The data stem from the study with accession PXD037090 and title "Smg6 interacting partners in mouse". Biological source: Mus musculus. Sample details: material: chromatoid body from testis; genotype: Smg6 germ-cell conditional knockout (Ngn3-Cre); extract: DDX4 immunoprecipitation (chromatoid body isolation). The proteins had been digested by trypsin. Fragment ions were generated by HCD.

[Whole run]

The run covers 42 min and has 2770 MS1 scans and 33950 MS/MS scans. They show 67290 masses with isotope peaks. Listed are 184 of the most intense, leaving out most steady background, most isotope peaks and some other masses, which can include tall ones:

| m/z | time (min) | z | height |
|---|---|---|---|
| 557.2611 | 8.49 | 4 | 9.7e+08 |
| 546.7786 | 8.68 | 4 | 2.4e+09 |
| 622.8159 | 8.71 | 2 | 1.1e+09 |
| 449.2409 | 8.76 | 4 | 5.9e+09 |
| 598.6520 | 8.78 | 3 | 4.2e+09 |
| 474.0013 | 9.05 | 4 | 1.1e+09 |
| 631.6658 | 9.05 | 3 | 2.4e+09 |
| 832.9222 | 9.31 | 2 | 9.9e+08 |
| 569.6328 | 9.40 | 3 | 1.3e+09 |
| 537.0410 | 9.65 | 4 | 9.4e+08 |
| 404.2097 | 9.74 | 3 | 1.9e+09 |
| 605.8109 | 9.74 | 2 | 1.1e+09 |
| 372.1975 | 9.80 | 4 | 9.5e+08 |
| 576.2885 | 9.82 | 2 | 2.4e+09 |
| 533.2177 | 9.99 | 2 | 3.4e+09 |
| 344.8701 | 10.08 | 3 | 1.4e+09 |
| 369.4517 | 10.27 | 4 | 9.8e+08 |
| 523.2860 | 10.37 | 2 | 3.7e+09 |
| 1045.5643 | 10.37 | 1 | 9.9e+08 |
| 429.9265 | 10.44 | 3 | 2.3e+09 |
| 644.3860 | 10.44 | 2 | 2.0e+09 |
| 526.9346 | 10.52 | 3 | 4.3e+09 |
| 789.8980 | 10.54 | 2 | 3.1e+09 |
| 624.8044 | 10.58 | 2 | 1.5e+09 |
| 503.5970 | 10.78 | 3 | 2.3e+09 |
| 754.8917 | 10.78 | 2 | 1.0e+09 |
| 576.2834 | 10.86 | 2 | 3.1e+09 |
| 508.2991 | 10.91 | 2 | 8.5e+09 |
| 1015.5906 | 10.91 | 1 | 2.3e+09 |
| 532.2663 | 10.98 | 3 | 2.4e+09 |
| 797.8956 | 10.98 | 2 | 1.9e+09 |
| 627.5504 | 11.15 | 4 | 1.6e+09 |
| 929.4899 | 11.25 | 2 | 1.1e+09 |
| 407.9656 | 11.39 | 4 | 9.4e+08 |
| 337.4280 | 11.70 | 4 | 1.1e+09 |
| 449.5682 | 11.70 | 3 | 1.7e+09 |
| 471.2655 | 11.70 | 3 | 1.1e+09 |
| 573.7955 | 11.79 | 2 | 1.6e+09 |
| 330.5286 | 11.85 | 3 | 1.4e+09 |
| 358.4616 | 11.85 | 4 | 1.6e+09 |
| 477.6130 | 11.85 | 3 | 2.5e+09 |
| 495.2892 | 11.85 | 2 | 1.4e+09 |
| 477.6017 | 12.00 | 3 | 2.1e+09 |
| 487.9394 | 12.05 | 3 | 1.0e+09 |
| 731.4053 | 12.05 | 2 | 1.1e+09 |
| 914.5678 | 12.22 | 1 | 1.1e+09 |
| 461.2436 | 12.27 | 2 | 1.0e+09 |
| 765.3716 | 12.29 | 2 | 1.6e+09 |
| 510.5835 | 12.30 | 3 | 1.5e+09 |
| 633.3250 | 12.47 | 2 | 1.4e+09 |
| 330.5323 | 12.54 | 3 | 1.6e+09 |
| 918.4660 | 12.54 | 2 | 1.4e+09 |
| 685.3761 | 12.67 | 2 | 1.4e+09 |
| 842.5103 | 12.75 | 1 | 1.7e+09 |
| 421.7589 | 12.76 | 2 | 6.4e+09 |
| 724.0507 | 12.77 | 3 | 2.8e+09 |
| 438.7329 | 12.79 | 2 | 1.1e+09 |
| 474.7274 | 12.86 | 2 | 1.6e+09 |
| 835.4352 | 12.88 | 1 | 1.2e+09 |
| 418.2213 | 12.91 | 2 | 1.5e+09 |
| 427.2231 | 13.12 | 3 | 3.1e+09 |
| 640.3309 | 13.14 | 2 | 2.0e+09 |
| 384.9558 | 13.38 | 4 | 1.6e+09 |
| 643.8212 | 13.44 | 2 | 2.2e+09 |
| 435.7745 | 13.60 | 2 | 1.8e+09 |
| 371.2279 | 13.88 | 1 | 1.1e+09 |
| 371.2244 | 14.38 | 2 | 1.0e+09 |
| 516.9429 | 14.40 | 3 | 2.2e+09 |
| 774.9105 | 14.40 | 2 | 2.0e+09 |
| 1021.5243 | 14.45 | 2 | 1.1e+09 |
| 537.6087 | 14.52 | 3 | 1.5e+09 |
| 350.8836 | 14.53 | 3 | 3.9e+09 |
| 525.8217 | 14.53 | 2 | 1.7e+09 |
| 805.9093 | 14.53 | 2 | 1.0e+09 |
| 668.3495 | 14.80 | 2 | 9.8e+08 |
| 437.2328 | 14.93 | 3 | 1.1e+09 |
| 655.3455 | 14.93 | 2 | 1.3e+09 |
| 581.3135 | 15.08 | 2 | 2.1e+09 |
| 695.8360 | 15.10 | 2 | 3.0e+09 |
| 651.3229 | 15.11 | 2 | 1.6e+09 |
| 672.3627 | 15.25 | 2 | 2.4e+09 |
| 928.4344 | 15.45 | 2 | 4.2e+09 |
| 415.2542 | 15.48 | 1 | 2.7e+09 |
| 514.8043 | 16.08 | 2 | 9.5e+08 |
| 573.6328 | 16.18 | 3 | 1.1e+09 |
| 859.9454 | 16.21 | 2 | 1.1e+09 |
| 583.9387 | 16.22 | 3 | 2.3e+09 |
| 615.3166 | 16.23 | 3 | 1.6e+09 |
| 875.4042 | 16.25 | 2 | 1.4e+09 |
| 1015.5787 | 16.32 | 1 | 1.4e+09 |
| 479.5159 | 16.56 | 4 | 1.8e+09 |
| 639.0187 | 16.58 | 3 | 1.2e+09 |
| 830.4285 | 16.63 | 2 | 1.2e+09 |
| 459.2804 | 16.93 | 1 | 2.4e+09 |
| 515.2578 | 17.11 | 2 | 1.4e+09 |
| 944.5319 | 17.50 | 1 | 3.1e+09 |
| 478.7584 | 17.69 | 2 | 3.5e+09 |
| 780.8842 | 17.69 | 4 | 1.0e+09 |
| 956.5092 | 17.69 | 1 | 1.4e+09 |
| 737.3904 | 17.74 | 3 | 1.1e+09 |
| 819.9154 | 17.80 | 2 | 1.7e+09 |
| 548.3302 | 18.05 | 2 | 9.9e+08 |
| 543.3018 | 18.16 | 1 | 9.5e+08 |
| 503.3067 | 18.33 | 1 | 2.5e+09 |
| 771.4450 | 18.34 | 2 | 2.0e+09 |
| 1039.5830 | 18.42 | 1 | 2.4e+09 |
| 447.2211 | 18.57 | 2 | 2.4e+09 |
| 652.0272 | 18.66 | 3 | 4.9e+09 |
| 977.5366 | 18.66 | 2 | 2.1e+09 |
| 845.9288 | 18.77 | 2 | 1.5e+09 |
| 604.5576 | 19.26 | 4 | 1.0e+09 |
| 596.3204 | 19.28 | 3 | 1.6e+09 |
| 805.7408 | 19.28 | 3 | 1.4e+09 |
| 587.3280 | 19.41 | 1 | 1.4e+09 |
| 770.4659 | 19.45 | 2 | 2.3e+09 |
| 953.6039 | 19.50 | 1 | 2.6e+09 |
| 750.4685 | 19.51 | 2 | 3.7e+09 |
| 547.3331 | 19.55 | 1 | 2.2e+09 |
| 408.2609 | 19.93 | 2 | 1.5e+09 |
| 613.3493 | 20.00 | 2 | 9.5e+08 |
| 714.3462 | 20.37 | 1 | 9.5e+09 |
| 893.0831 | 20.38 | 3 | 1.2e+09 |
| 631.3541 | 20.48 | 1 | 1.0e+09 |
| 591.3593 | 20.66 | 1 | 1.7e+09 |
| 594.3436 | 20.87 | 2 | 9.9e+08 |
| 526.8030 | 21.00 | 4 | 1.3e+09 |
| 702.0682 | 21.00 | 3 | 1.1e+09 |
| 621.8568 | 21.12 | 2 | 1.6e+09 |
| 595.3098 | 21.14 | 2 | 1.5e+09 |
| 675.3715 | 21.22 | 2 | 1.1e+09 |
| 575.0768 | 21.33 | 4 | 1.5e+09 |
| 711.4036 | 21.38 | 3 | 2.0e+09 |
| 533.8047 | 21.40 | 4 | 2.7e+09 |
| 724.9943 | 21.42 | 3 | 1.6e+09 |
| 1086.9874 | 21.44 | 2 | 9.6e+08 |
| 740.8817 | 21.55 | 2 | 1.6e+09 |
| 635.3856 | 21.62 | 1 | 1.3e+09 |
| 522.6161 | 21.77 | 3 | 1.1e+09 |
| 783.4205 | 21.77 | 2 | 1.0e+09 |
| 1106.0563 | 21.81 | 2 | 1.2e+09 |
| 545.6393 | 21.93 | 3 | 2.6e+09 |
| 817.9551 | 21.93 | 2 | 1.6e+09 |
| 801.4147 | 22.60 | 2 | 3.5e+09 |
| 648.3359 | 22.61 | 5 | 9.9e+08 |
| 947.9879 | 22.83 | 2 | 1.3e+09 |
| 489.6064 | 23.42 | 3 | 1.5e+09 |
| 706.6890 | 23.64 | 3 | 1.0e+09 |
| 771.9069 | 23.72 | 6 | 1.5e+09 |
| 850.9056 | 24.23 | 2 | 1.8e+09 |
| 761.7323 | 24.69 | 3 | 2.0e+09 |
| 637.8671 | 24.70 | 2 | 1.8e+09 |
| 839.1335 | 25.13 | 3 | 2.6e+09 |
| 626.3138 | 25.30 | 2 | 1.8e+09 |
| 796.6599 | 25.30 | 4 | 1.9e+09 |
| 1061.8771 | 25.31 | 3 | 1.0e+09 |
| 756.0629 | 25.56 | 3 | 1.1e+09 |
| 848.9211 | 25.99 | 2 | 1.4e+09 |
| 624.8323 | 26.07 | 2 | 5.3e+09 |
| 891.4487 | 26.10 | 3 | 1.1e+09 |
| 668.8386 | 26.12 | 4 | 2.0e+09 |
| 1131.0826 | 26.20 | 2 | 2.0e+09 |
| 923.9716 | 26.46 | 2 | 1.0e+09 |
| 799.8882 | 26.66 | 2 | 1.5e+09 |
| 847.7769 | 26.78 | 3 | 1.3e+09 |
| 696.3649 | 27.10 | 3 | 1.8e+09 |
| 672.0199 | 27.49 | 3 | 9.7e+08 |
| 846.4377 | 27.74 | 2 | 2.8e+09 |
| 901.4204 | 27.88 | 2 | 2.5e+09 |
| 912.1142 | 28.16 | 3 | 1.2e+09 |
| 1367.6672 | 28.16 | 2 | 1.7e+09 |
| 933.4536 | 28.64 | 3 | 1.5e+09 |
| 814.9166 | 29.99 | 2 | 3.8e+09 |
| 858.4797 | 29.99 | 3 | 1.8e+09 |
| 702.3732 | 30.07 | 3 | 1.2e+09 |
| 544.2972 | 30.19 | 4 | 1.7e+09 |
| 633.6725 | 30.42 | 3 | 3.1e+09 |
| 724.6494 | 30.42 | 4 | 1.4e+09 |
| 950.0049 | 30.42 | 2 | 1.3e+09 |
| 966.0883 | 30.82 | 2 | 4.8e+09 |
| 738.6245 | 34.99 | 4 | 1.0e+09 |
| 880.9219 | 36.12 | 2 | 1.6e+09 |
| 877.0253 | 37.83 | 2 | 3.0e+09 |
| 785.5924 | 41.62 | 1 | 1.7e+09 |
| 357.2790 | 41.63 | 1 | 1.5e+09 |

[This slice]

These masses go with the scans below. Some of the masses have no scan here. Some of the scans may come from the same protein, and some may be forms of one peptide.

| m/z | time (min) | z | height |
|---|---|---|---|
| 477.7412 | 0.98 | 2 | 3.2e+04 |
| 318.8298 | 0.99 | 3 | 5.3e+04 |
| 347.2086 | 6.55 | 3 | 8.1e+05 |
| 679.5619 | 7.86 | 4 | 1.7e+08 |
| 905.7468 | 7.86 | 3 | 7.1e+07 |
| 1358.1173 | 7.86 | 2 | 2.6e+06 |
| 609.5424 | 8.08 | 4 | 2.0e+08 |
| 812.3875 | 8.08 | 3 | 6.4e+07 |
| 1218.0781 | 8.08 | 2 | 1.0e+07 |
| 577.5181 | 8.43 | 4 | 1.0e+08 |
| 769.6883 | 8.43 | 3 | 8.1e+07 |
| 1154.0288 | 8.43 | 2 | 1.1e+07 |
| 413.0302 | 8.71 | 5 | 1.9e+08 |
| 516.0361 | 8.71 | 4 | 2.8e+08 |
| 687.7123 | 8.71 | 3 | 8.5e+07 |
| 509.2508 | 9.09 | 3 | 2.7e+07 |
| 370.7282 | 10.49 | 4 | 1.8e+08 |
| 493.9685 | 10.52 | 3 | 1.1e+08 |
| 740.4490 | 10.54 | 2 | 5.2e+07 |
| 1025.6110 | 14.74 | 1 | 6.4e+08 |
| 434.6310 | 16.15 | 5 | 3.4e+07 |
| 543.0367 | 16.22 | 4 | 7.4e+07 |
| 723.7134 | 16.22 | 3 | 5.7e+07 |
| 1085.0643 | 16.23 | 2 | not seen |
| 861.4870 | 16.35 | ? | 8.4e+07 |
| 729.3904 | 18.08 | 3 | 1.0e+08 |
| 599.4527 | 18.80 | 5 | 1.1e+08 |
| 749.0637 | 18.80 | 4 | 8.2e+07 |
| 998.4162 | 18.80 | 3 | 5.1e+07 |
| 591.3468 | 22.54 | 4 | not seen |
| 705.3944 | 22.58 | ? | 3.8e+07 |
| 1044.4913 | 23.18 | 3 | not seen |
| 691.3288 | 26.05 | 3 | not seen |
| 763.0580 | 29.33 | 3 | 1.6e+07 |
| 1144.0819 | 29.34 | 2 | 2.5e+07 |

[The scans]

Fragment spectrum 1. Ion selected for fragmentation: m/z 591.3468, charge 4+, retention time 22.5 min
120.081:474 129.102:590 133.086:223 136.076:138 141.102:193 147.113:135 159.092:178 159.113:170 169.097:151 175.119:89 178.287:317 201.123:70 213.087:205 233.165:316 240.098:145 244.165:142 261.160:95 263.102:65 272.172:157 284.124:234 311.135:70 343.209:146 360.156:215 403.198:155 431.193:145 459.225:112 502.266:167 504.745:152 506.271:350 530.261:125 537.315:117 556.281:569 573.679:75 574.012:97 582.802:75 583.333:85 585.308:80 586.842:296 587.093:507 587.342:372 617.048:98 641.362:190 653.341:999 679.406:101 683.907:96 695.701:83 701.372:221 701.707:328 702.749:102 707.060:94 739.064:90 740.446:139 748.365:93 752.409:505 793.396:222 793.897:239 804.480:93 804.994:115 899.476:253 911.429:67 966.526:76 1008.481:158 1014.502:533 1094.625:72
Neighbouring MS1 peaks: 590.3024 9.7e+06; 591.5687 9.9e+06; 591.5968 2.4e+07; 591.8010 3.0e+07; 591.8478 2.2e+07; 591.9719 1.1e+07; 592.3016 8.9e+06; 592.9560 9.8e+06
Candidate: QQAWIQKINELIKKPNVSPK
Chance of being right: 0.90
Protein: Cell growth-regulating nucleolar protein (Lyar, Q08288)
Ions assigned: y1-H2O (129.102), y1 (147.113), imm(W) (159.092), b2-NH3 (240.098), y2 (244.165), b3-NH3 (311.135), precursor-H2O++++ (586.842), precursor-NH3++++ (587.093), precursor-NH3++++ isotope (587.342), y16+++ (617.048), y6 (641.362), y12++ (683.907), y18+++ (702.749), y13++ (740.446)

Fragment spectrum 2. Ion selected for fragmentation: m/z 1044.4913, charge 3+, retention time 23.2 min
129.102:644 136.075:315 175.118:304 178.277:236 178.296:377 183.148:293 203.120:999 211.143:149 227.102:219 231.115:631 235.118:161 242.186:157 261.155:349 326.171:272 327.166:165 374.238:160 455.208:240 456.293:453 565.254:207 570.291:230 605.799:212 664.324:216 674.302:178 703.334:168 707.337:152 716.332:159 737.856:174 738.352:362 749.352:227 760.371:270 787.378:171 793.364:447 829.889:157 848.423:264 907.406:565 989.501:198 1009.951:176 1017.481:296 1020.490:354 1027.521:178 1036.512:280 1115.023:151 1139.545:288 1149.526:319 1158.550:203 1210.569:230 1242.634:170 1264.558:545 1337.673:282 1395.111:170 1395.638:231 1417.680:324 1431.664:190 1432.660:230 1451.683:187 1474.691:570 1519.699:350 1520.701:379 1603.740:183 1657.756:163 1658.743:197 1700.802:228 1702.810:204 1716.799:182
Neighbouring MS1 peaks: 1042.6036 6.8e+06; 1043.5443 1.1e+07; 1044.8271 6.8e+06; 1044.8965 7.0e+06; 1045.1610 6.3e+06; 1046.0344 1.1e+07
Candidate: MVIGENVHHPTSEPEPLDELNEVQMMR
Chance of being right: 0.99
Protein: Uncharacterized protein CXorf49 homolog (Q9D454)
Ions assigned: y1 (175.118), a2 (203.120), b2 (231.115), int PLD (326.171), int EPLD (455.208), y4 (565.254), y5 (664.324), b13-H2O++ (707.337), b13++ (716.332), y12++ (737.856), y6 (793.364), y7 (907.406), b9 (1017.481), y8 (1020.490), y9 (1149.526), y10 (1264.558), b13 (1431.664), b13 isotope (1432.660), y12 (1474.691), y13 (1603.740), b15 (1657.756), y14 (1700.802)

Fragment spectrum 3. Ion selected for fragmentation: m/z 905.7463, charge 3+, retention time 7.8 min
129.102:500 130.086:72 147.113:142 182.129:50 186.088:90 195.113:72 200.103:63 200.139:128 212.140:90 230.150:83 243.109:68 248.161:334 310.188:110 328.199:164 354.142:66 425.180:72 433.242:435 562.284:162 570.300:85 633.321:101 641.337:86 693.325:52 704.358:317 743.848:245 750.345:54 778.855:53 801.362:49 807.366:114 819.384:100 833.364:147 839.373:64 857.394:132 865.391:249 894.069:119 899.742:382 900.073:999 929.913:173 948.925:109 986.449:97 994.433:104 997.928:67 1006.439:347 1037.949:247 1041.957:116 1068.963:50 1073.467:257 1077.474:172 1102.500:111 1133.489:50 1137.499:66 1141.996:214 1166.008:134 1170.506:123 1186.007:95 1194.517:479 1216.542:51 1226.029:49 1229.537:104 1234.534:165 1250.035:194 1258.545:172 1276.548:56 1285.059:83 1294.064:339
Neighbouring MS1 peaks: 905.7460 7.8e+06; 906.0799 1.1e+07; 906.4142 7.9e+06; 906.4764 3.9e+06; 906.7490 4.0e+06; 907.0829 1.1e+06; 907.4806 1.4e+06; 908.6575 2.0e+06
Candidate: KAQGGQASEEGADRNGGPGEDAAEGQTK
Chance of being right: 0.99
Protein: Cell growth-regulating nucleolar protein (Lyar, Q08288)
Ions assigned: y1-H2O (129.102), y1-NH3 (130.086), y1 (147.113), b2-H2O (182.129), int QG (186.088), int AQ (200.103), b2 (200.139), y2-H2O (230.150), int QGG (243.109), y2 (248.161), b3-H2O (310.188), b3 (328.199), y4 (433.242), y5 (562.284), b6 (570.300), y6 (633.321), b7 (641.337), b14++ (693.325), y7 (704.358), y15++ (743.848), b15++ (750.345), b16++ (778.855), y16++ (801.362), b17++ (807.366), y8 (819.384), y26+++ (839.373), y18++ (865.391), precursor-H2O+++ (899.742), precursor-NH3+++ (900.073), y19++ (929.913), b20++ (948.925), b10 (986.449), y20++ (994.433), b21-NH3++ (997.928), b21++ (1006.439), y21++ (1037.949), b22++ (1041.957), b23-NH3++ (1068.963), y22++ (1073.467), b23++ (1077.474), y11 (1102.500), b24-NH3++ (1133.489), y23++ (1137.499), b24++ (1141.996), y24++ (1166.008), b25++ (1170.506), y25-NH3++ (1186.007), y25++ (1194.517), y13 (1216.542), b26-NH3++ (1226.029), b13 (1229.537), b26++ (1234.534), y26-NH3++ (1250.035), y26++ (1258.545), b27-NH3++ (1276.548), b27++ (1285.059), y27++ (1294.064)

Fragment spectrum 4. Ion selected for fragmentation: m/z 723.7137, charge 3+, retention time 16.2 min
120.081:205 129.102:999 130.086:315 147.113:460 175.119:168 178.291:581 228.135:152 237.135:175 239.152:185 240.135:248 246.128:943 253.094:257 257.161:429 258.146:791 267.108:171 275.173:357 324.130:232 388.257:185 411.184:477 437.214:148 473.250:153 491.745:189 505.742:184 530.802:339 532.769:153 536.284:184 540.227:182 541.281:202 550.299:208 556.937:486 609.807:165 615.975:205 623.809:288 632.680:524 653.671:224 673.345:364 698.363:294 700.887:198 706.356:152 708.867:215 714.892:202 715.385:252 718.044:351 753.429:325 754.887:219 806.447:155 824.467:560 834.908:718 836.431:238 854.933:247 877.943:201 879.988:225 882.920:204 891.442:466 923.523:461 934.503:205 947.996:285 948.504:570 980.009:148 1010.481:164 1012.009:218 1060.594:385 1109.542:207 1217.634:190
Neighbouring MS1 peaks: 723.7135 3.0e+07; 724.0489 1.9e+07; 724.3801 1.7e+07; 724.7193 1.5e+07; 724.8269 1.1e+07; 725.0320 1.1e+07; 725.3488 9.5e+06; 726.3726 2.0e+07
Candidate: C[Carbamidomethyl]LHEDKNLVHVAHDLIQK
Chance of being right: 0.99
Protein: Protein FAM118B (Fam118b, Q8C569)
Ions assigned: y1-H2O (129.102), y1-NH3 (130.086), y1 (147.113), int NL (228.135), int VH (237.135), a2 (246.128), int HD (253.094), y2-H2O (257.161), y2-NH3 (258.146), int HE (267.108), y2 (275.173), int AHD (324.130), y3 (388.257), b3 (411.184), int AHDL (437.214), b8++ (505.742), y9++ (530.802), b4 (540.227), b10++ (623.809), y16+++ (632.680), b11++ (673.345), b12++ (708.867), precursor-NH3+++ (718.044), y6 (753.429), y7-H2O (806.447), y7 (824.467), b14++ (834.908), y15++ (879.988), b15-NH3++ (882.920), b15++ (891.442), y8 (923.523), b16++ (947.996), y16++ (948.504), b8 (1010.481), b17++ (1012.009), y9 (1060.594), b9 (1109.542)

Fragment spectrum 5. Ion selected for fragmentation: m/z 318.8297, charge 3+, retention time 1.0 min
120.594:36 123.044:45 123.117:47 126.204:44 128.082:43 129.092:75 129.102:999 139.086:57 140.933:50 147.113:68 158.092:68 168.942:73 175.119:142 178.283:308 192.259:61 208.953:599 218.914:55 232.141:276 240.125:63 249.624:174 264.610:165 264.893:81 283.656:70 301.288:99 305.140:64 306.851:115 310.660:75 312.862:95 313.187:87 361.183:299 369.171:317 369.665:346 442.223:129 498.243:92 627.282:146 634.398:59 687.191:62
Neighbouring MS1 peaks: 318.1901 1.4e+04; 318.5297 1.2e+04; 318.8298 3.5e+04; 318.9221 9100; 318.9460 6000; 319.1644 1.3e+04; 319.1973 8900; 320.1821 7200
Candidate: AKQEHEGR
Chance of being right: 0.99
Protein: Lupus La protein homolog (Ssb, P32067)
Ions assigned: y1-NH3 (158.092), y1 (175.119), y2 (232.141), y4++ (249.624), y5-H2O++ (305.140), y3 (361.183), y6-H2O++ (369.171), y6-NH3++ (369.665), y7++ (442.223), y4 (498.243), y5 (627.282)

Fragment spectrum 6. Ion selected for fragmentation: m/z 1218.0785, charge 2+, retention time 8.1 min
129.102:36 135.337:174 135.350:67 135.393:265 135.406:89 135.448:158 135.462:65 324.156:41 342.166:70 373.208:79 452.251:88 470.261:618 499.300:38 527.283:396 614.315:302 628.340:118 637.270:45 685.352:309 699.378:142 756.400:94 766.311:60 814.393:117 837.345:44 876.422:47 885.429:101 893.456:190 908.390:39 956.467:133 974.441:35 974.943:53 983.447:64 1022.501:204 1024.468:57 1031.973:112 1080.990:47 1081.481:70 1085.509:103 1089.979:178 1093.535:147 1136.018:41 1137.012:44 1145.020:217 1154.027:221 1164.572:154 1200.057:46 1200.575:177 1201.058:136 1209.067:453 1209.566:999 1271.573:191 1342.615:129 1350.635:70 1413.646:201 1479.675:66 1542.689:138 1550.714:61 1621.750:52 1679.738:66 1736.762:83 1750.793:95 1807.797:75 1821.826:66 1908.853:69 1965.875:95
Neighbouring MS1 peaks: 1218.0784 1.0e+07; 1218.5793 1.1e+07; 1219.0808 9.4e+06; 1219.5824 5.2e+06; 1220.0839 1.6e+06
Candidate: KKNQEAGHEAAGEEAAEASGPPEK
Chance of being right: 0.99
Protein: Cell growth-regulating nucleolar protein (Lyar, Q08288)
Ions assigned: y1-H2O (129.102), int PPE (324.156), y3 (373.208), y4-H2O (452.251), y4 (470.261), b4 (499.300), y5 (527.283), y6 (614.315), b5 (628.340), y7 (685.352), b6 (699.378), b7 (756.400), y8 (814.393), b8-NH3 (876.422), y9 (885.429), b8 (893.456), y10 (956.467), b20-H2O++ (974.441), b20-NH3++ (974.943), b20++ (983.447), b9 (1022.501), b21++ (1031.973), y11 (1085.509), y22++ (1089.979), b10 (1093.535), b23-H2O++ (1136.018), b23++ (1145.020), y23++ (1154.027), b11 (1164.572), precursor-H2O++ (1209.067), precursor-NH3++ (1209.566), y13 (1271.573), y14 (1342.615), b13 (1350.635), y15 (1413.646), b14 (1479.675), y16 (1542.689), b15 (1550.714), b16 (1621.750), y17 (1679.738), y18 (1736.762), b17 (1750.793), y19 (1807.797), b18 (1821.826), b19 (1908.853), b20 (1965.875)

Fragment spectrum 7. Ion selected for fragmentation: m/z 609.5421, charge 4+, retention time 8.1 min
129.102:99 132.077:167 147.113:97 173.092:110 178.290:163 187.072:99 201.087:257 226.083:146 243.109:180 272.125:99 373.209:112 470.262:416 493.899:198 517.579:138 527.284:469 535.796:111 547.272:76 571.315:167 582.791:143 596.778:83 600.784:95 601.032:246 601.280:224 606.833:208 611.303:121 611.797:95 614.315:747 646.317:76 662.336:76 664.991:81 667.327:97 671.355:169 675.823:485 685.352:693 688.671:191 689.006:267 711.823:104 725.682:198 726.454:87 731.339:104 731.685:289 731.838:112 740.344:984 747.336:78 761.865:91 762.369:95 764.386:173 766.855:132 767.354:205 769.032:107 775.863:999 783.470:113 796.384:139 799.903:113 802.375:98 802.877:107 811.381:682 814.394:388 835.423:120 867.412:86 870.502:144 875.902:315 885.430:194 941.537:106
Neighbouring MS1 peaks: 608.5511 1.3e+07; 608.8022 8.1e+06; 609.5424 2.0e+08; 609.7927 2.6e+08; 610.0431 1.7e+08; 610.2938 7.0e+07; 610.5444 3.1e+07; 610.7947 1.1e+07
The same neutral mass as scan 6, in a different charge state and at about the same time. Recurring here: that scan's y3, y4, y5, y6, y7, y8 and y9.
Candidate: KKNQEAGHEAAGEEAAEASGPPEK
Chance of being right: 0.90
Protein: Cell growth-regulating nucleolar protein (Lyar, Q08288)
Ions assigned: b2++ (129.102), y1 (147.113), int EA-CO (173.092), int GE (187.072), int EA (201.087), int NQ (243.109), int EAA (272.125), y3 (373.209), y4 (470.262), b14+++ (493.899), b15+++ (517.579), y5 (527.284), b10++ (547.272), b11++ (582.791), b12++ (611.303), y6 (614.315), b13++ (675.823), y7 (685.352), b14-H2O++ (731.339), b14-NH3++ (731.838), b14++ (740.344), b15-H2O++ (766.855), b15-NH3++ (767.354), b15++ (775.863), y8-H2O (796.384), b16-H2O++ (802.375), b16-H2O++ isotope (802.877), b16++ (811.381), y8 (814.394), b17++ (875.902), y9 (885.430)

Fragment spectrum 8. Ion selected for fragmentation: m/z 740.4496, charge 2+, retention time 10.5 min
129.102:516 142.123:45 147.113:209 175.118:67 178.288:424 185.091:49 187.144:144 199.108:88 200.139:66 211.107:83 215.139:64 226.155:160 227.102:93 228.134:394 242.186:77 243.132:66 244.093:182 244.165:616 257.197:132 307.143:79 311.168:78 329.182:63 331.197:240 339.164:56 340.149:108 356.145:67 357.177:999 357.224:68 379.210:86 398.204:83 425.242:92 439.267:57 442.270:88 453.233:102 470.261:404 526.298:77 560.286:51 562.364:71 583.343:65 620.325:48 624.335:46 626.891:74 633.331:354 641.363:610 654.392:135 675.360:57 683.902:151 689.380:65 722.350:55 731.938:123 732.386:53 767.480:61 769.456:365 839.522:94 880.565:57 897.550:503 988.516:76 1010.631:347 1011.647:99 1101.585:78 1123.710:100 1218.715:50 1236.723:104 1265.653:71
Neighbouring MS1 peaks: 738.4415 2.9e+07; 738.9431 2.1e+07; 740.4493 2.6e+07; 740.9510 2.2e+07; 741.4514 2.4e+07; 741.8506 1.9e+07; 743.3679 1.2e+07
Relative to scan 1, the neutral mass is about 882.47 Da lighter. Recurring here: that scan's y1, y2, y6 and y12++.
Candidate: INELIKKPNVSPK
Chance of being right: 0.99
Protein: Cell growth-regulating nucleolar protein (Lyar, Q08288)
Ions assigned: y1-H2O (129.102), y1 (147.113), int SP (185.091), a2 (200.139), b2-NH3 (211.107), int EL-CO (215.139), y2-H2O (226.155), b2 (228.134), int IK (242.186), int EL (243.132), int NE (244.093), y2 (244.165), int KK (257.197), a3 (329.182), y3 (331.197), b3-H2O (339.164), b3-NH3 (340.149), b3 (357.177), int PNVS (398.204), int KPNV (439.267), b4-NH3 (453.233), b4 (470.261), y5-H2O (526.298), y10++ (562.364), b5 (583.343), y6-NH3 (624.335), y11++ (626.891), y6 (641.363), y12++ (683.902), precursor-NH3++ (731.938), y7 (769.456), y8 (897.550), y9 (1010.631), y10 (1123.710), b11-H2O (1218.715), b11 (1236.723)

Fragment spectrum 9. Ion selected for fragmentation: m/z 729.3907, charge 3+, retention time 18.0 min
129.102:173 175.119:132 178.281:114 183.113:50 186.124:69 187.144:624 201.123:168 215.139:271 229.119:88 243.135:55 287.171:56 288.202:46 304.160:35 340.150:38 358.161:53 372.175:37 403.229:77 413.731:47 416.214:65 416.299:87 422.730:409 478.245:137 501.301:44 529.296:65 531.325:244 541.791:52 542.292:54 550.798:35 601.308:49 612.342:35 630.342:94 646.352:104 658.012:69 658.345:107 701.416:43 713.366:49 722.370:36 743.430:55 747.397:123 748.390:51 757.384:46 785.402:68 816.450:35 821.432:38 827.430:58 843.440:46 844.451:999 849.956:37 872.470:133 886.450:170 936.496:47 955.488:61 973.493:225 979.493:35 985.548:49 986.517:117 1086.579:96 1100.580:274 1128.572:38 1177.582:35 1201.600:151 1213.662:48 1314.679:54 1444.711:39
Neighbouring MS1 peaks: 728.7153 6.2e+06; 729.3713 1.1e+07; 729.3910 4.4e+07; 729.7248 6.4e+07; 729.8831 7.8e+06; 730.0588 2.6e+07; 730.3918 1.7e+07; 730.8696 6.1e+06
Candidate: TLTGKEIEIDIEPTDKVER
Chance of being right: 0.99
Protein: Ubiquitin-like protein NEDD8 (Nedd8, P29595)
Ions assigned: y1 (175.119), int GK (186.124), a2 (187.144), int ID-CO (201.123), b2 (215.139), int ID (229.119), int EI (243.135), int TGK (287.171), y2 (304.160), int EID-H2O (340.150), int EID (358.161), int EIE (372.175), y3 (403.229), int TGKE (416.214), y7++ (422.730), y8-H2O++ (478.245), b5 (501.301), y4 (531.325), b10-H2O++ (541.791), b10-H2O++ isotope (542.292), b10++ (550.798), y10++ (601.308), b6-H2O (612.342), b6 (630.342), y5 (646.352), y17+++ (658.012), y17+++ isotope (658.345), y12-H2O++ (713.366), y12++ (722.370), b7 (743.430), y6 (747.397), y7-NH3 (827.430), y14++ (843.440), y7 (844.451), b8 (872.470), y8-H2O (955.488), y8 (973.493), b9 (985.548), y17++ (986.517), y9 (1086.579), b10 (1100.580), y10 (1201.600), b11 (1213.662), y11 (1314.679)

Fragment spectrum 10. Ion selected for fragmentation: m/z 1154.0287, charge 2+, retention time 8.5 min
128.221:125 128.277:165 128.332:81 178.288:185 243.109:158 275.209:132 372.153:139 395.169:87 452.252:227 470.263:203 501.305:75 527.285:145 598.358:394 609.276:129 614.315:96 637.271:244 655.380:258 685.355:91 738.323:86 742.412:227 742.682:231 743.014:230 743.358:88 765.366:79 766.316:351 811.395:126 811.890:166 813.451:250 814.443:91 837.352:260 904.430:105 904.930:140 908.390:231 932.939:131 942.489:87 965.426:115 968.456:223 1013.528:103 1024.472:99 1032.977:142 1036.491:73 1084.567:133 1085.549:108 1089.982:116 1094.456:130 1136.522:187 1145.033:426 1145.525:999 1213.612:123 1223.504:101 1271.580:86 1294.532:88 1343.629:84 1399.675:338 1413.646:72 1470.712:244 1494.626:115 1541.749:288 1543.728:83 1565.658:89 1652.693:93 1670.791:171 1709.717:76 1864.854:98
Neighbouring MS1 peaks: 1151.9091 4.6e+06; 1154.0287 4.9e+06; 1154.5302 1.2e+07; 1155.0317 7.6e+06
Candidate: NQEAGHEAAGEEAAEASGPPEKK
Chance of being right: 0.99
Protein: Cell growth-regulating nucleolar protein (Lyar, Q08288)
Ions assigned: b2 (243.109), y2 (275.209), b3 (372.153), int EAGH (395.169), int PPEK (452.252), y4 (501.305), y5 (598.358), a6 (609.276), b6 (637.271), y6 (655.380), a7 (738.323), y7 (742.412), b7 (766.316), y8 (813.451), b8 (837.352), y18++ (904.430), y18++ isotope (904.930), b9 (908.390), y19++ (932.939), y9 (942.489), y20++ (968.456), y10 (1013.528), y21-NH3++ (1024.472), y21++ (1032.977), y11 (1084.567), b11 (1094.456), precursor-H2O++ (1145.033), precursor-NH3++ (1145.525), y12 (1213.612), b12 (1223.504), b13 (1294.532), y14 (1399.675), y15 (1470.712), b15 (1494.626), y16 (1541.749), b16 (1565.658), b17 (1652.693), y17 (1670.791), b18 (1709.717)

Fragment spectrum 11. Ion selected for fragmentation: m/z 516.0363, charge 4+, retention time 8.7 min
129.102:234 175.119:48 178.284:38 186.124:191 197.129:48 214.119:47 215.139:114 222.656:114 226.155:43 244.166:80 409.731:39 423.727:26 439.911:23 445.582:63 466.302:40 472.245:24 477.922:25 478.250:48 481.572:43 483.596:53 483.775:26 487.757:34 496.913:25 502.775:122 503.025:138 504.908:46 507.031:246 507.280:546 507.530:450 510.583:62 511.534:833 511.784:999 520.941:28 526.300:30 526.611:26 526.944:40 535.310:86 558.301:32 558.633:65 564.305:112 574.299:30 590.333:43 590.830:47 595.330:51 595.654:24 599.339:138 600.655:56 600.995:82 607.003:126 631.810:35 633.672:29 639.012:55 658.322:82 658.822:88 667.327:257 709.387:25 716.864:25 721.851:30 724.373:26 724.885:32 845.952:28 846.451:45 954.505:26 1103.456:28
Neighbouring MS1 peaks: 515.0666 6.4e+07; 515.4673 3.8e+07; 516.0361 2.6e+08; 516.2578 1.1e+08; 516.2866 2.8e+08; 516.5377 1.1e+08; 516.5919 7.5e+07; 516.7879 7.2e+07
Candidate: ELKLENHQENLRGQKPK
Chance of being right: 0.99
Protein: Cell growth-regulating nucleolar protein (Lyar, Q08288)
Ions assigned: y1-H2O (129.102), a2 (215.139), y2-H2O (226.155), y2 (244.166), b7-H2O++ (423.727), y11+++ (445.582), b4-H2O (466.302), y12+++ (483.596), y16++++ (483.775), b8-H2O++ (487.757), precursor-H2O++++ (511.534), precursor-NH3++++ (511.784), y9-H2O++ (526.300), y13+++ (526.611), y13+++ isotope (526.944), y9++ (535.310), y14+++ (564.305), y10-H2O++ (590.333), y10-NH3++ (590.830), y10++ (599.339), y15+++ (607.003), b16+++ (639.012), b6-H2O (709.387), y12++ (724.885), y14++ (845.952), b7-H2O (846.451)

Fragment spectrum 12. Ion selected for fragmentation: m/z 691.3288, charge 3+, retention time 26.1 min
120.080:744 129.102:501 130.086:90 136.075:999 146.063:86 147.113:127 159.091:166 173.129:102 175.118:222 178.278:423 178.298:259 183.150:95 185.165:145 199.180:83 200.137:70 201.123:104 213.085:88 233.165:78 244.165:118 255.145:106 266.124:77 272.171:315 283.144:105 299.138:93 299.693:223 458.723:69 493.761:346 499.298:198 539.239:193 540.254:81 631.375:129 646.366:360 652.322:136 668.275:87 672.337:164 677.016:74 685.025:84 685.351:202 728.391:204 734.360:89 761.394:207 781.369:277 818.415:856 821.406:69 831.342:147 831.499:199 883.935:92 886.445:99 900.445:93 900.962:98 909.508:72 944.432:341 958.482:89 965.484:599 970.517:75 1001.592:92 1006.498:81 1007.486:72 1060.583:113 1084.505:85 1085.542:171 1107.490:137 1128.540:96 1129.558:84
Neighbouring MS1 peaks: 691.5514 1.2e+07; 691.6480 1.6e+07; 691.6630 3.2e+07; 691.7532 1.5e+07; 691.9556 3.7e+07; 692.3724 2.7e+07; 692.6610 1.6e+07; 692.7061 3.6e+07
Candidate: IC[Carbamidomethyl]HQIEYYFGDFNLPR
Chance of being right: 0.99
Protein: Lupus La protein homolog (Ssb, P32067)
Ions assigned: imm(F) (120.080), imm(Y) (136.075), y1 (175.118), y2-NH3 (255.145), int HQ (266.124), y2 (272.171), y4 (499.298), b4 (539.239), y5 (646.366), b5 (652.322), y6 (761.394), b6 (781.369), y7 (818.415), b7 (944.432), y8 (965.484), b8 (1107.490), y9 (1128.540)

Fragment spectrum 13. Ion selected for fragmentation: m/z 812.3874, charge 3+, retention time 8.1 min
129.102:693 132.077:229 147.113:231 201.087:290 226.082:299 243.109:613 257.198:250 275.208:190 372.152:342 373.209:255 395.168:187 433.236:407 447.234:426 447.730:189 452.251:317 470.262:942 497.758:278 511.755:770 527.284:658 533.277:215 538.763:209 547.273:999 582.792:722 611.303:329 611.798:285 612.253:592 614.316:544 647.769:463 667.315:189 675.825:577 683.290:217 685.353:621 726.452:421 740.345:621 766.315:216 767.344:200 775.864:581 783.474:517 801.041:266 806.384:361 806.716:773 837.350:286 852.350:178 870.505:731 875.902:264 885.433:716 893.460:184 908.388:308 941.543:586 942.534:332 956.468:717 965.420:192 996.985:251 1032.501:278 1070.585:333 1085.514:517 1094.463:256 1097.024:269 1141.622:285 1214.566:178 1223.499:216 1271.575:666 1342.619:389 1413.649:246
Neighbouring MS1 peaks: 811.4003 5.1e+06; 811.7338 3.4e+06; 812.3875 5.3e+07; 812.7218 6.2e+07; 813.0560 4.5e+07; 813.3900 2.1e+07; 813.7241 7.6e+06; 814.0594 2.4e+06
The same neutral mass as scan 7, at another charge and at about the same time. Recurring here: scan 7's b17++, y1, y3, y4, y5, y6, y7 and y9.
Candidate: KKNQEAGHEAAGEEAAEASGPPEK
Chance of being right: 0.85
Protein: Cell growth-regulating nucleolar protein (Lyar, Q08288)
Ions assigned: b2++ (129.102), y1 (147.113), int EA (201.087), int NQ (243.109), b2 (257.198), int NQE (372.152), y3 (373.209), int EAGH (395.168), b8++ (447.234), y4-H2O (452.251), y4 (470.262), b9++ (511.755), y5 (527.284), b10-NH3++ (538.763), b10++ (547.273), b11++ (582.792), b12++ (611.303), y6 (614.316), b13-NH3++ (667.315), b13++ (675.825), y7 (685.353), b14++ (740.345), b15++ (775.864), precursor-H2O+++ (806.384), precursor-NH3+++ (806.716), b17++ (875.902), y9 (885.433), b8 (893.460), y10 (956.468), y11 (1085.514), y12 (1214.566), y13 (1271.575), y14 (1342.619), y15 (1413.649)

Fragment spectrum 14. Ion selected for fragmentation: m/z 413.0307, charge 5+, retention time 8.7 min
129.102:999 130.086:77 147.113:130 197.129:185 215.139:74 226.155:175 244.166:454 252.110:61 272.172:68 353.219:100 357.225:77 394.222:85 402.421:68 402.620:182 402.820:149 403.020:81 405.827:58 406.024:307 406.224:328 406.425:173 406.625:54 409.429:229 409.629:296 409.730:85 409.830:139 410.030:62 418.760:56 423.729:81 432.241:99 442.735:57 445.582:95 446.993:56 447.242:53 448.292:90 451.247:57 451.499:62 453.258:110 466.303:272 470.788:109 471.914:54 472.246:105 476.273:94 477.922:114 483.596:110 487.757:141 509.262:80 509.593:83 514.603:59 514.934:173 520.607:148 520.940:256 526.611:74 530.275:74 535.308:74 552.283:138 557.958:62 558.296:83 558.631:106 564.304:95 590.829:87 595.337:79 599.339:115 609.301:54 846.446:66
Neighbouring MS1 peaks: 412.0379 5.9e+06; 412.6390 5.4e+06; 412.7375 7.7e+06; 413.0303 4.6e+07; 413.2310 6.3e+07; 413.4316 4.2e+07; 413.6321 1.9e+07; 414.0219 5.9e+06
The same neutral mass as scan 11, in a different charge state and at about the same time. Shared peaks include scan 11's y2, y9++, y10++, y11+++, y12+++, y13+++ and y14+++.
Candidate: ELKLENHQENLRGQKPK
Chance of being right: 0.99
Protein: Cell growth-regulating nucleolar protein (Lyar, Q08288)
Ions assigned: y1-H2O (129.102), y1-NH3 (130.086), y1 (147.113), a2 (215.139), y2-H2O (226.155), y2 (244.166), b3-H2O (353.219), y6++ (357.225), precursor-H2O^5 (409.429), precursor-NH3^5 (409.629), precursor-NH3^5 isotope (409.830), precursor-NH3^5 2nd isotope (410.030), b7-H2O++ (423.729), y11+++ (445.582), b4-H2O (466.303), y8++ (470.788), y12+++ (483.596), b8-H2O++ (487.757), y13+++ (526.611), y9++ (535.308), b9-H2O++ (552.283), y14+++ (564.304), y10-NH3++ (590.829), y10++ (599.339), b10-H2O++ (609.301), b7-H2O (846.446)

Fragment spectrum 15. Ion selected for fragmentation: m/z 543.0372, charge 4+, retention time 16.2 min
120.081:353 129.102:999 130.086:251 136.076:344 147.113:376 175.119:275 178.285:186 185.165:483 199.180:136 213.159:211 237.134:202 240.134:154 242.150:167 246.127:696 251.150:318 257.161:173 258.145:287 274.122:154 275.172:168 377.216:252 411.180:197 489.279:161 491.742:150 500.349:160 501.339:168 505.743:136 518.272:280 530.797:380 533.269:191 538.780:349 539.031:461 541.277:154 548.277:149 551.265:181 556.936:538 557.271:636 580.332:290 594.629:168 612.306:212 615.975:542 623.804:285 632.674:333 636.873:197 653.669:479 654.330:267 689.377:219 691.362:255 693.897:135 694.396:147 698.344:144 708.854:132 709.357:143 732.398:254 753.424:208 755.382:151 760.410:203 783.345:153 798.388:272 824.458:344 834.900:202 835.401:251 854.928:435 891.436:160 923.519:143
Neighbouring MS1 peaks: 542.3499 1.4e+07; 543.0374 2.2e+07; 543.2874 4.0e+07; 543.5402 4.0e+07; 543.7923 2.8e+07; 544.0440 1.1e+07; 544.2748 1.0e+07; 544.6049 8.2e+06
Same neutral mass as scan 4, in a different charge state and at about the same time. The peaks in common include that scan's b14++, b15++, y1, y2, y6, y7, y9++ and y16+++.
Candidate: C[Carbamidomethyl]LHEDKNLVHVAHDLIQK
Chance of being right: 0.99
Protein: Protein FAM118B (Fam118b, Q8C569)
Ions assigned: y1-H2O (129.102), y1-NH3 (130.086), y1 (147.113), a2 (246.127), y2-H2O (257.161), y2-NH3 (258.145), b2 (274.122), y2 (275.172), y6++ (377.216), b3 (411.180), y4 (501.339), b8++ (505.743), y9++ (530.797), precursor-NH3++++ (538.780), precursor-NH3++++ isotope (539.031), b14+++ (556.936), b14+++ isotope (557.271), y10++ (580.332), b15+++ (594.629), b10++ (623.804), y16+++ (632.674), y11++ (636.873), y12++ (693.897), y12++ isotope (694.396), b12++ (708.854), b12++ isotope (709.357), y6 (753.424), b6 (783.345), y7 (824.458), b14++ (834.900), b14++ isotope (835.401), b15++ (891.436)

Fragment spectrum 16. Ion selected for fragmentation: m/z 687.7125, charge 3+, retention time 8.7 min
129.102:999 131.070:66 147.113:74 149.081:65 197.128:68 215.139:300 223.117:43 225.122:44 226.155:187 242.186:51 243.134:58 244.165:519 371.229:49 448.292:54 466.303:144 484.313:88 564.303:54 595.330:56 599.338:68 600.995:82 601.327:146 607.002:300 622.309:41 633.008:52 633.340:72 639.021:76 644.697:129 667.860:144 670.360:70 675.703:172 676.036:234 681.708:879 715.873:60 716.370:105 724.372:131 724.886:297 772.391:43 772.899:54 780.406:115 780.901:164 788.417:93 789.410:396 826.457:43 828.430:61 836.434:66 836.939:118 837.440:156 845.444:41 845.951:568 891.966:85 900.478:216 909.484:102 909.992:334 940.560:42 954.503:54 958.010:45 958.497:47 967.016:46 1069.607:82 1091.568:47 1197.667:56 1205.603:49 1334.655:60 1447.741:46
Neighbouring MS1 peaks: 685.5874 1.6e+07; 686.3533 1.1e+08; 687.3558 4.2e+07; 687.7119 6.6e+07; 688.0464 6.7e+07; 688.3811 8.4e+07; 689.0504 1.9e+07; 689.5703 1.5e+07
The same neutral mass as scan 11, in a different charge state and at about the same time. Shared peaks include scan 11's y2, y10++, y12++, y14++, y14+++ and y15+++.
Candidate: ELKLENHQENLRGQKPK
Chance of being right: 0.99
Protein: Cell growth-regulating nucleolar protein (Lyar, Q08288)
Ions assigned: y1-H2O (129.102), y1 (147.113), a2 (215.139), b2-H2O (225.122), y2-H2O (226.155), int LK (242.186), b2 (243.134), y2 (244.165), b3 (371.229), b4-H2O (466.303), b4 (484.313), y14+++ (564.303), y10++ (599.338), y15+++ (607.002), y16+++ (644.697), precursor-H2O+++ (681.708), y12-NH3++ (716.370), y12++ (724.886), b13-NH3++ (772.899), y13-H2O++ (780.406), y13-NH3++ (780.901), y13++ (789.410), b14-H2O++ (836.434), b14-H2O++ isotope (836.939), y14-NH3++ (837.440), b14++ (845.444), y14++ (845.951), b15-H2O++ (900.478), b15++ (909.484), y15++ (909.992), y8 (940.560), b16++ (958.010), y9 (1069.607), y10 (1197.667)

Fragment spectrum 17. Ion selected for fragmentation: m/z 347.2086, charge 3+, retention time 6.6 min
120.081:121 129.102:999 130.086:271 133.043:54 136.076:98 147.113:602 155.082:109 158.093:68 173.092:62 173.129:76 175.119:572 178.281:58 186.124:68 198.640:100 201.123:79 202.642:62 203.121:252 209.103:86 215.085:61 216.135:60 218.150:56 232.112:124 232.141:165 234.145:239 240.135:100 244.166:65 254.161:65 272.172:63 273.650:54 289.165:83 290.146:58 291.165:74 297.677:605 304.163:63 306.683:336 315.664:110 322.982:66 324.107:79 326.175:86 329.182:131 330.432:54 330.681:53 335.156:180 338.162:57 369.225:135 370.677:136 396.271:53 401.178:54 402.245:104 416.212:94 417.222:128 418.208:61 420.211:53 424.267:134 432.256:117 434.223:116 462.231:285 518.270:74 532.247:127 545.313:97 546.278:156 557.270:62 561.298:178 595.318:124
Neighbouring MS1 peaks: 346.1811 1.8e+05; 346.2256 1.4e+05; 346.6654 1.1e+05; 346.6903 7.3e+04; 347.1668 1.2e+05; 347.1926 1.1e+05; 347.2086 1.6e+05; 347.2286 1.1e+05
Candidate: GRPIAGQGRK
Chance of being right: 0.70
Protein: Copper chaperone for superoxide dismutase (Ccs, Q9WU84), if the peptide is right
Ions assigned: y1-H2O (129.102), y1-NH3 (130.086), y1 (147.113), a4 (396.271), b4 (424.267), y5 (545.313)

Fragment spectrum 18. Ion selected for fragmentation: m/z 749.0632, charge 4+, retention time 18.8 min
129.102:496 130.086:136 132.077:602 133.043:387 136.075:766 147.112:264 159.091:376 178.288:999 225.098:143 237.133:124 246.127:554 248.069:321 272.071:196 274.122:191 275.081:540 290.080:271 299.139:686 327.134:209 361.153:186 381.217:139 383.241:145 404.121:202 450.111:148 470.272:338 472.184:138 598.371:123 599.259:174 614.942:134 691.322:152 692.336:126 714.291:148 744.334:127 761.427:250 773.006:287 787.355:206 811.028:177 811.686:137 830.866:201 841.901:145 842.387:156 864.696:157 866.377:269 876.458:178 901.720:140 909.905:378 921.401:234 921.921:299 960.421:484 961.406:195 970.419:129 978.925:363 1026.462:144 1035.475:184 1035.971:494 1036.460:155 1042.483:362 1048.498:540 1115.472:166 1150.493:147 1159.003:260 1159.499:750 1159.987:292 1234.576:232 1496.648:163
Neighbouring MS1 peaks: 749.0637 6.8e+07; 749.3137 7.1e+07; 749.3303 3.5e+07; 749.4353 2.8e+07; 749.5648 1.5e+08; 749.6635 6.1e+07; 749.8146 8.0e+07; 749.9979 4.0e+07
Candidate: NC[Carbamidomethyl]EC[Carbamidomethyl]LSC[Carbamidomethyl]IDC[Carbamidomethyl]GKDFWGDDYKSHVK
Chance of being right: 0.99
Protein: Cell growth-regulating nucleolar protein (Lyar, Q08288)
Ions assigned: y1-H2O (129.102), y1-NH3 (130.086), imm(C(cam)) (133.043), imm(Y) (136.075), y1 (147.112), imm(W) (159.091), b2 (275.081), int C[Carbamidomethyl]LS (361.153), y6++ (381.217), y3 (383.241), b3 (404.121), int C[Carbamidomethyl]EC[Carbamidomethyl] (450.111), y4 (470.272), y5 (598.371), y11++ (691.322), y6 (761.427), y19+++ (773.006), y7 (876.458), y15++ (921.401), y16-NH3++ (970.419), y16++ (978.925), y17-H2O++ (1026.462), y17++ (1035.475), y9 (1048.498), y18++ (1115.472), y19-NH3++ (1150.493), y19++ (1159.003), y10 (1234.576)

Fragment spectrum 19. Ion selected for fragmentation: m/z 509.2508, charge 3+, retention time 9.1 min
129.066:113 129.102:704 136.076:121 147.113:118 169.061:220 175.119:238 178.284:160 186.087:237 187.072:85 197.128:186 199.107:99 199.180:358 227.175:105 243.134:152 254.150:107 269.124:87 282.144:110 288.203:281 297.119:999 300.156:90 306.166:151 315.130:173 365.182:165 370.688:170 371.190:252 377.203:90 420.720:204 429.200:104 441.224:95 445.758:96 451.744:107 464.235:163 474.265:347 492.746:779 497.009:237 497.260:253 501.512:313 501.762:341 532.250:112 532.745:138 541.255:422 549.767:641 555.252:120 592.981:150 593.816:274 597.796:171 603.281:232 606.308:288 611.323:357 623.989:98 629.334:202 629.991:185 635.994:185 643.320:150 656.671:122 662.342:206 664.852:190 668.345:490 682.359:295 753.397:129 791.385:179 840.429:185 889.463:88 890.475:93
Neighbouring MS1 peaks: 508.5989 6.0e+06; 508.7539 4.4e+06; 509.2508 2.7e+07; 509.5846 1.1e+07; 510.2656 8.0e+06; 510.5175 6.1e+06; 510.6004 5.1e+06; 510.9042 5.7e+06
Candidate: EGQLNGSSAAHGEIR
Chance of being right: 0.99
Protein: Protein FAM118B (Fam118b, Q8C569)
Ions assigned: b2-H2O (169.061), y1 (175.119), int GQ (186.087), b2 (187.072), int EI (243.134), int GEI-H2O (282.144), y2 (288.203), b3-H2O (297.119), int GEI (300.156), y5++ (306.166), b3 (315.130), y7++ (377.203), y8++ (420.720), y9++ (464.235), y4 (474.265), y10++ (492.746), y11-NH3++ (541.255), y11++ (549.767), b12++ (555.252), y12-NH3++ (597.796), y12++ (606.308), y5 (611.323), y6 (682.359), y7 (753.397), y8 (840.429)

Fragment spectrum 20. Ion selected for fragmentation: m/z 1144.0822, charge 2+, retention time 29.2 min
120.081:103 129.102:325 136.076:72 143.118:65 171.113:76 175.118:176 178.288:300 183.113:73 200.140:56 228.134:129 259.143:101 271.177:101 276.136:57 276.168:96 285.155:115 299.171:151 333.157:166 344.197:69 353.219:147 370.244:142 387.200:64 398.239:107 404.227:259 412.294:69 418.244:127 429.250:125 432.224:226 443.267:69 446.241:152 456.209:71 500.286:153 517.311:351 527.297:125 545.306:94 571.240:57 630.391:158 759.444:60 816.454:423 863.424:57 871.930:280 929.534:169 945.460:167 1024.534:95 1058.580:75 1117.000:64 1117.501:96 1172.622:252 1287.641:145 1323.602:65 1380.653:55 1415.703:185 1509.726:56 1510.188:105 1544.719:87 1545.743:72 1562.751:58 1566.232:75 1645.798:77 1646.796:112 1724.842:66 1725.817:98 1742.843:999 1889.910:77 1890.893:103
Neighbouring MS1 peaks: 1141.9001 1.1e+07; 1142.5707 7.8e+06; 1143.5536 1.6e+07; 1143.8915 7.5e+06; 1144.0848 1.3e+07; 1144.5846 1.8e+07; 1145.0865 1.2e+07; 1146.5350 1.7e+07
Candidate: VGIGAFPTEQDNEIGELLQTR
Chance of being right: 0.99
Protein: Adenylosuccinate synthetase isozyme 2 (Adss2, P46664)
Ions assigned: imm(F) (120.081), a2 (129.102), int GI-CO (143.118), int GI (171.113), y1 (175.118), int GIG (228.134), y2-NH3 (259.143), int GAF (276.136), y2 (276.168), int GIGA (299.171), a5 (370.244), y3-NH3 (387.200), b5 (398.239), y3 (404.227), int PTEQ (456.209), y4-NH3 (500.286), y4 (517.311), b6-H2O (527.297), b6 (545.306), y5 (630.391), y6 (759.444), y7 (816.454), y15-NH3++ (863.424), y15++ (871.930), y8 (929.534), y16++ (945.460), y9 (1058.580), y10 (1172.622), y11 (1287.641), y12 (1415.703), y14 (1645.798), y14 isotope (1646.796), y15-H2O (1724.842), y15-NH3 (1725.817), y15 (1742.843), y16 (1889.910)

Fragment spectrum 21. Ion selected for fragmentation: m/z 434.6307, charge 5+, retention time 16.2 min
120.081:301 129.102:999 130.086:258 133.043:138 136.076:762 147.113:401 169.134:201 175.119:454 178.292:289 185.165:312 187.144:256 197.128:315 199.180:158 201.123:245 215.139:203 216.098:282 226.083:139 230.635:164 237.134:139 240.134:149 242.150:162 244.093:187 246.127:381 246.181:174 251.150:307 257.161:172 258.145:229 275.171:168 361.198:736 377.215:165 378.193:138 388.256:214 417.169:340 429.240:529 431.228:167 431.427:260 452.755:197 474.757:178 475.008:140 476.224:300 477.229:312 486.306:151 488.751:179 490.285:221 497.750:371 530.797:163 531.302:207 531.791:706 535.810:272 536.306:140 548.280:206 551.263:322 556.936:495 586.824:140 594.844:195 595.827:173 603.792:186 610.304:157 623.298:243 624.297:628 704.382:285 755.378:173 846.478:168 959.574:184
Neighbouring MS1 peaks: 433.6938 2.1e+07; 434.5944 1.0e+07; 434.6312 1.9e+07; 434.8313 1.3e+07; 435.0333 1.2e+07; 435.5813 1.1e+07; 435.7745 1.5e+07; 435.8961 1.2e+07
The same neutral mass as scan 4, in a different charge state and at about the same time. Recurring here: that scan's y1, y2, y3 and y9++.
Candidate: C[Carbamidomethyl]LHEDKNLVHVAHDLIQK
Chance of being right: 0.90
Protein: Protein FAM118B (Fam118b, Q8C569)
Ions assigned: y1-H2O (129.102), y1-NH3 (130.086), a1 (133.043), y1 (147.113), a2 (246.127), y2-H2O (257.161), y2-NH3 (258.145), y2 (275.171), y6++ (377.215), y3 (388.256), precursor-NH3^5 (431.228), precursor-NH3^5 isotope (431.427), y9++ (530.797), y9++ isotope (531.302), b14+++ (556.936)

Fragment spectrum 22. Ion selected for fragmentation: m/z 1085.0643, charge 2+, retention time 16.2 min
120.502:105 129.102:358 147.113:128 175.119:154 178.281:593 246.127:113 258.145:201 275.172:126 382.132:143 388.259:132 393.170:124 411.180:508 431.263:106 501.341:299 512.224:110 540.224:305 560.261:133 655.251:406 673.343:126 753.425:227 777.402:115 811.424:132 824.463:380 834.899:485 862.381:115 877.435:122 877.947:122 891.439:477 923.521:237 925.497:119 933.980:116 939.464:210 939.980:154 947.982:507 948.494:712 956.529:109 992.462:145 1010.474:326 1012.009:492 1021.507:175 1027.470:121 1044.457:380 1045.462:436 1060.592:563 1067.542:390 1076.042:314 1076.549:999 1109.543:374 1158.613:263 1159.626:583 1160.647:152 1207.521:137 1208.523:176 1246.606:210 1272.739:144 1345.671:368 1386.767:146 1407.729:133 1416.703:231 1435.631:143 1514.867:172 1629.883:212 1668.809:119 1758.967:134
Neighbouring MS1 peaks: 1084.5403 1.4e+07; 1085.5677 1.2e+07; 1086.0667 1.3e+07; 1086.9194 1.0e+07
The same neutral mass as scan 21, at another charge and at about the same time. Shared peaks include that scan's y1, y2 and y3.
Candidate: C[Carbamidomethyl]LHEDKNLVHVAHDLIQK
Chance of being right: 0.99
Protein: Protein FAM118B (Fam118b, Q8C569)
Ions assigned: y1-H2O (129.102), y1 (147.113), a2 (246.127), y2-NH3 (258.145), y2 (275.172), y3 (388.259), b3-H2O (393.170), b3 (411.180), y4 (501.341), b4 (540.224), b5 (655.251), b11++ (673.343), y6 (753.425), y7 (824.463), b14++ (834.899), b15++ (891.439), y8 (923.521), b16-NH3++ (939.464), y16-NH3++ (939.980), b16++ (947.982), y16++ (948.494), b8-H2O (992.462), b8 (1010.474), b17++ (1012.009), y9 (1060.592), precursor-H2O++ (1076.042), precursor-NH3++ (1076.549), b9 (1109.543), b10 (1246.606), y11 (1272.739), b11 (1345.671), y12 (1386.767), b12 (1416.703), y13 (1514.867), y14 (1629.883), b14 (1668.809), y15 (1758.967)

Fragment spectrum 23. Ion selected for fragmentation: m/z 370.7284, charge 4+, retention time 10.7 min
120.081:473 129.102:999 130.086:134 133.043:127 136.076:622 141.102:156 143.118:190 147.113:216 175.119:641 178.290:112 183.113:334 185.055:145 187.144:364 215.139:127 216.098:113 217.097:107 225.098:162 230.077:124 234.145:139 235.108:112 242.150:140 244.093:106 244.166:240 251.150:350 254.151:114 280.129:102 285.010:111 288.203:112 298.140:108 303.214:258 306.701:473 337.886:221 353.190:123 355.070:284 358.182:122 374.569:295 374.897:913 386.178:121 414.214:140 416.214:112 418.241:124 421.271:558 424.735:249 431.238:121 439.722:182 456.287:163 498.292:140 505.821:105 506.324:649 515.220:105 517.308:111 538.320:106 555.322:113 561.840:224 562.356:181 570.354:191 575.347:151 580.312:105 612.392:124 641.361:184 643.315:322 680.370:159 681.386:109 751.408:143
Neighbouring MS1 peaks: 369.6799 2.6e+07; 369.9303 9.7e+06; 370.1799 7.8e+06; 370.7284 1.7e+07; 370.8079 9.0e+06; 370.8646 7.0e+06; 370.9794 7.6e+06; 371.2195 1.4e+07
The same neutral mass as scan 8, at another charge and at about the same time. Shared peaks include that scan's y1, y2 and y6.
Candidate: INELIKKPNVSPK
Chance of being right: 0.90
Protein: Cell growth-regulating nucleolar protein (Lyar, Q08288)
Ions assigned: y1-H2O (129.102), y1-NH3 (130.086), y1 (147.113), y2 (244.166), y9++ (505.821), b9-NH3++ (517.308), b10++ (575.347), y6 (641.361)

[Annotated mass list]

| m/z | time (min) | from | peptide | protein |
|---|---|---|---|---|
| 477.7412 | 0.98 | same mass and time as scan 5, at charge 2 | AKQEHEGR | Ssb |
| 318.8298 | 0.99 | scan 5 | AKQEHEGR | Ssb |
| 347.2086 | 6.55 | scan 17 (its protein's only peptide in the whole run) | GRPIAGQGRK (uncertain) | Ccs, if the peptide is right (rests on one peptide) |
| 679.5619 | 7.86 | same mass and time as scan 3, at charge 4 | KAQGGQASEEGADRNGGPGEDAAEGQTK | Lyar |
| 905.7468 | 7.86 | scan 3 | KAQGGQASEEGADRNGGPGEDAAEGQTK | Lyar |
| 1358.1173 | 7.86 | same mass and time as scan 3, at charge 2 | KAQGGQASEEGADRNGGPGEDAAEGQTK | Lyar |
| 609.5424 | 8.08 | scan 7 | KKNQEAGHEAAGEEAAEASGPPEK | Lyar |
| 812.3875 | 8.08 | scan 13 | KKNQEAGHEAAGEEAAEASGPPEK | Lyar |
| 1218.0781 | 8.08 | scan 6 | KKNQEAGHEAAGEEAAEASGPPEK | Lyar |
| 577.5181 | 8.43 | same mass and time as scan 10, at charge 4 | NQEAGHEAAGEEAAEASGPPEKK | Lyar |
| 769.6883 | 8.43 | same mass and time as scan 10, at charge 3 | NQEAGHEAAGEEAAEASGPPEKK | Lyar |
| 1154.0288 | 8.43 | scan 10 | NQEAGHEAAGEEAAEASGPPEKK | Lyar |
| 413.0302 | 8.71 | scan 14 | ELKLENHQENLRGQKPK | Lyar |
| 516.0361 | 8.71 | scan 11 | ELKLENHQENLRGQKPK | Lyar |
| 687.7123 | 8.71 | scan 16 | ELKLENHQENLRGQKPK | Lyar |
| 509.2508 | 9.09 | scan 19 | EGQLNGSSAAHGEIR | Fam118b |
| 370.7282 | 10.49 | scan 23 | INELIKKPNVSPK | Lyar |
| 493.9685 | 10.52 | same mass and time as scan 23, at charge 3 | INELIKKPNVSPK | Lyar |
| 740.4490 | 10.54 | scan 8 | INELIKKPNVSPK | Lyar |
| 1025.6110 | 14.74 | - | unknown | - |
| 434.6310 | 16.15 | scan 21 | C[Carbamidomethyl]LHEDKNLVHVAHDLIQK | Fam118b |
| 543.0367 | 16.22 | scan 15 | C[Carbamidomethyl]LHEDKNLVHVAHDLIQK | Fam118b |
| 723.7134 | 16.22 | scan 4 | C[Carbamidomethyl]LHEDKNLVHVAHDLIQK | Fam118b |
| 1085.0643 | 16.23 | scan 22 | C[Carbamidomethyl]LHEDKNLVHVAHDLIQK | Fam118b |
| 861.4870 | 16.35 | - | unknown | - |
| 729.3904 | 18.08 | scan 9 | TLTGKEIEIDIEPTDKVER | Nedd8 |
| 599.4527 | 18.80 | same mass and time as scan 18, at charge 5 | NC[Carbamidomethyl]EC[Carbamidomethyl]LSC[Carbamidomethyl]IDC[Carbamidomethyl]GKDFWGDDYKSHVK | Lyar |
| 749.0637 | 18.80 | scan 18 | NC[Carbamidomethyl]EC[Carbamidomethyl]LSC[Carbamidomethyl]IDC[Carbamidomethyl]GKDFWGDDYKSHVK | Lyar |
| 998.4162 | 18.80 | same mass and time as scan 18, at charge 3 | NC[Carbamidomethyl]EC[Carbamidomethyl]LSC[Carbamidomethyl]IDC[Carbamidomethyl]GKDFWGDDYKSHVK | Lyar |
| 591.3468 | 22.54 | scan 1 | QQAWIQKINELIKKPNVSPK | Lyar |
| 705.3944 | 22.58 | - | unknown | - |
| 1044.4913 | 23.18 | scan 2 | MVIGENVHHPTSEPEPLDELNEVQMMR | Uncharacterized protein CXorf49 homolog (Q9D454) |
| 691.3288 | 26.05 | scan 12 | IC[Carbamidomethyl]HQIEYYFGDFNLPR | Ssb |
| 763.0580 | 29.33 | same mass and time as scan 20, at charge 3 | VGIGAFPTEQDNEIGELLQTR | Adss2 |
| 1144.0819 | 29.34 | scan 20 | VGIGAFPTEQDNEIGELLQTR | Adss2 |

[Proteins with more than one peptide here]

- Scans 1, 3, 6, 7, 8, 10, 11, 13, 14, 16, 18 and 23: 7 peptides of Cell growth-regulating nucleolar protein (Lyar, Q08288). These scans cover residues 27-50, 74-93, 202-218 and 221-273 of its 388 residues.
- Scans 4, 15, 19, 21 and 22: 2 peptides of Protein FAM118B (Fam118b, Q8C569). These scans cover residues 93-110 and 333-347 of its 351 residues.
- Scans 5 and 12: 2 peptides of Lupus La protein homolog (Ssb, P32067). These scans cover residues 17-32 and 207-214 of its 415 residues.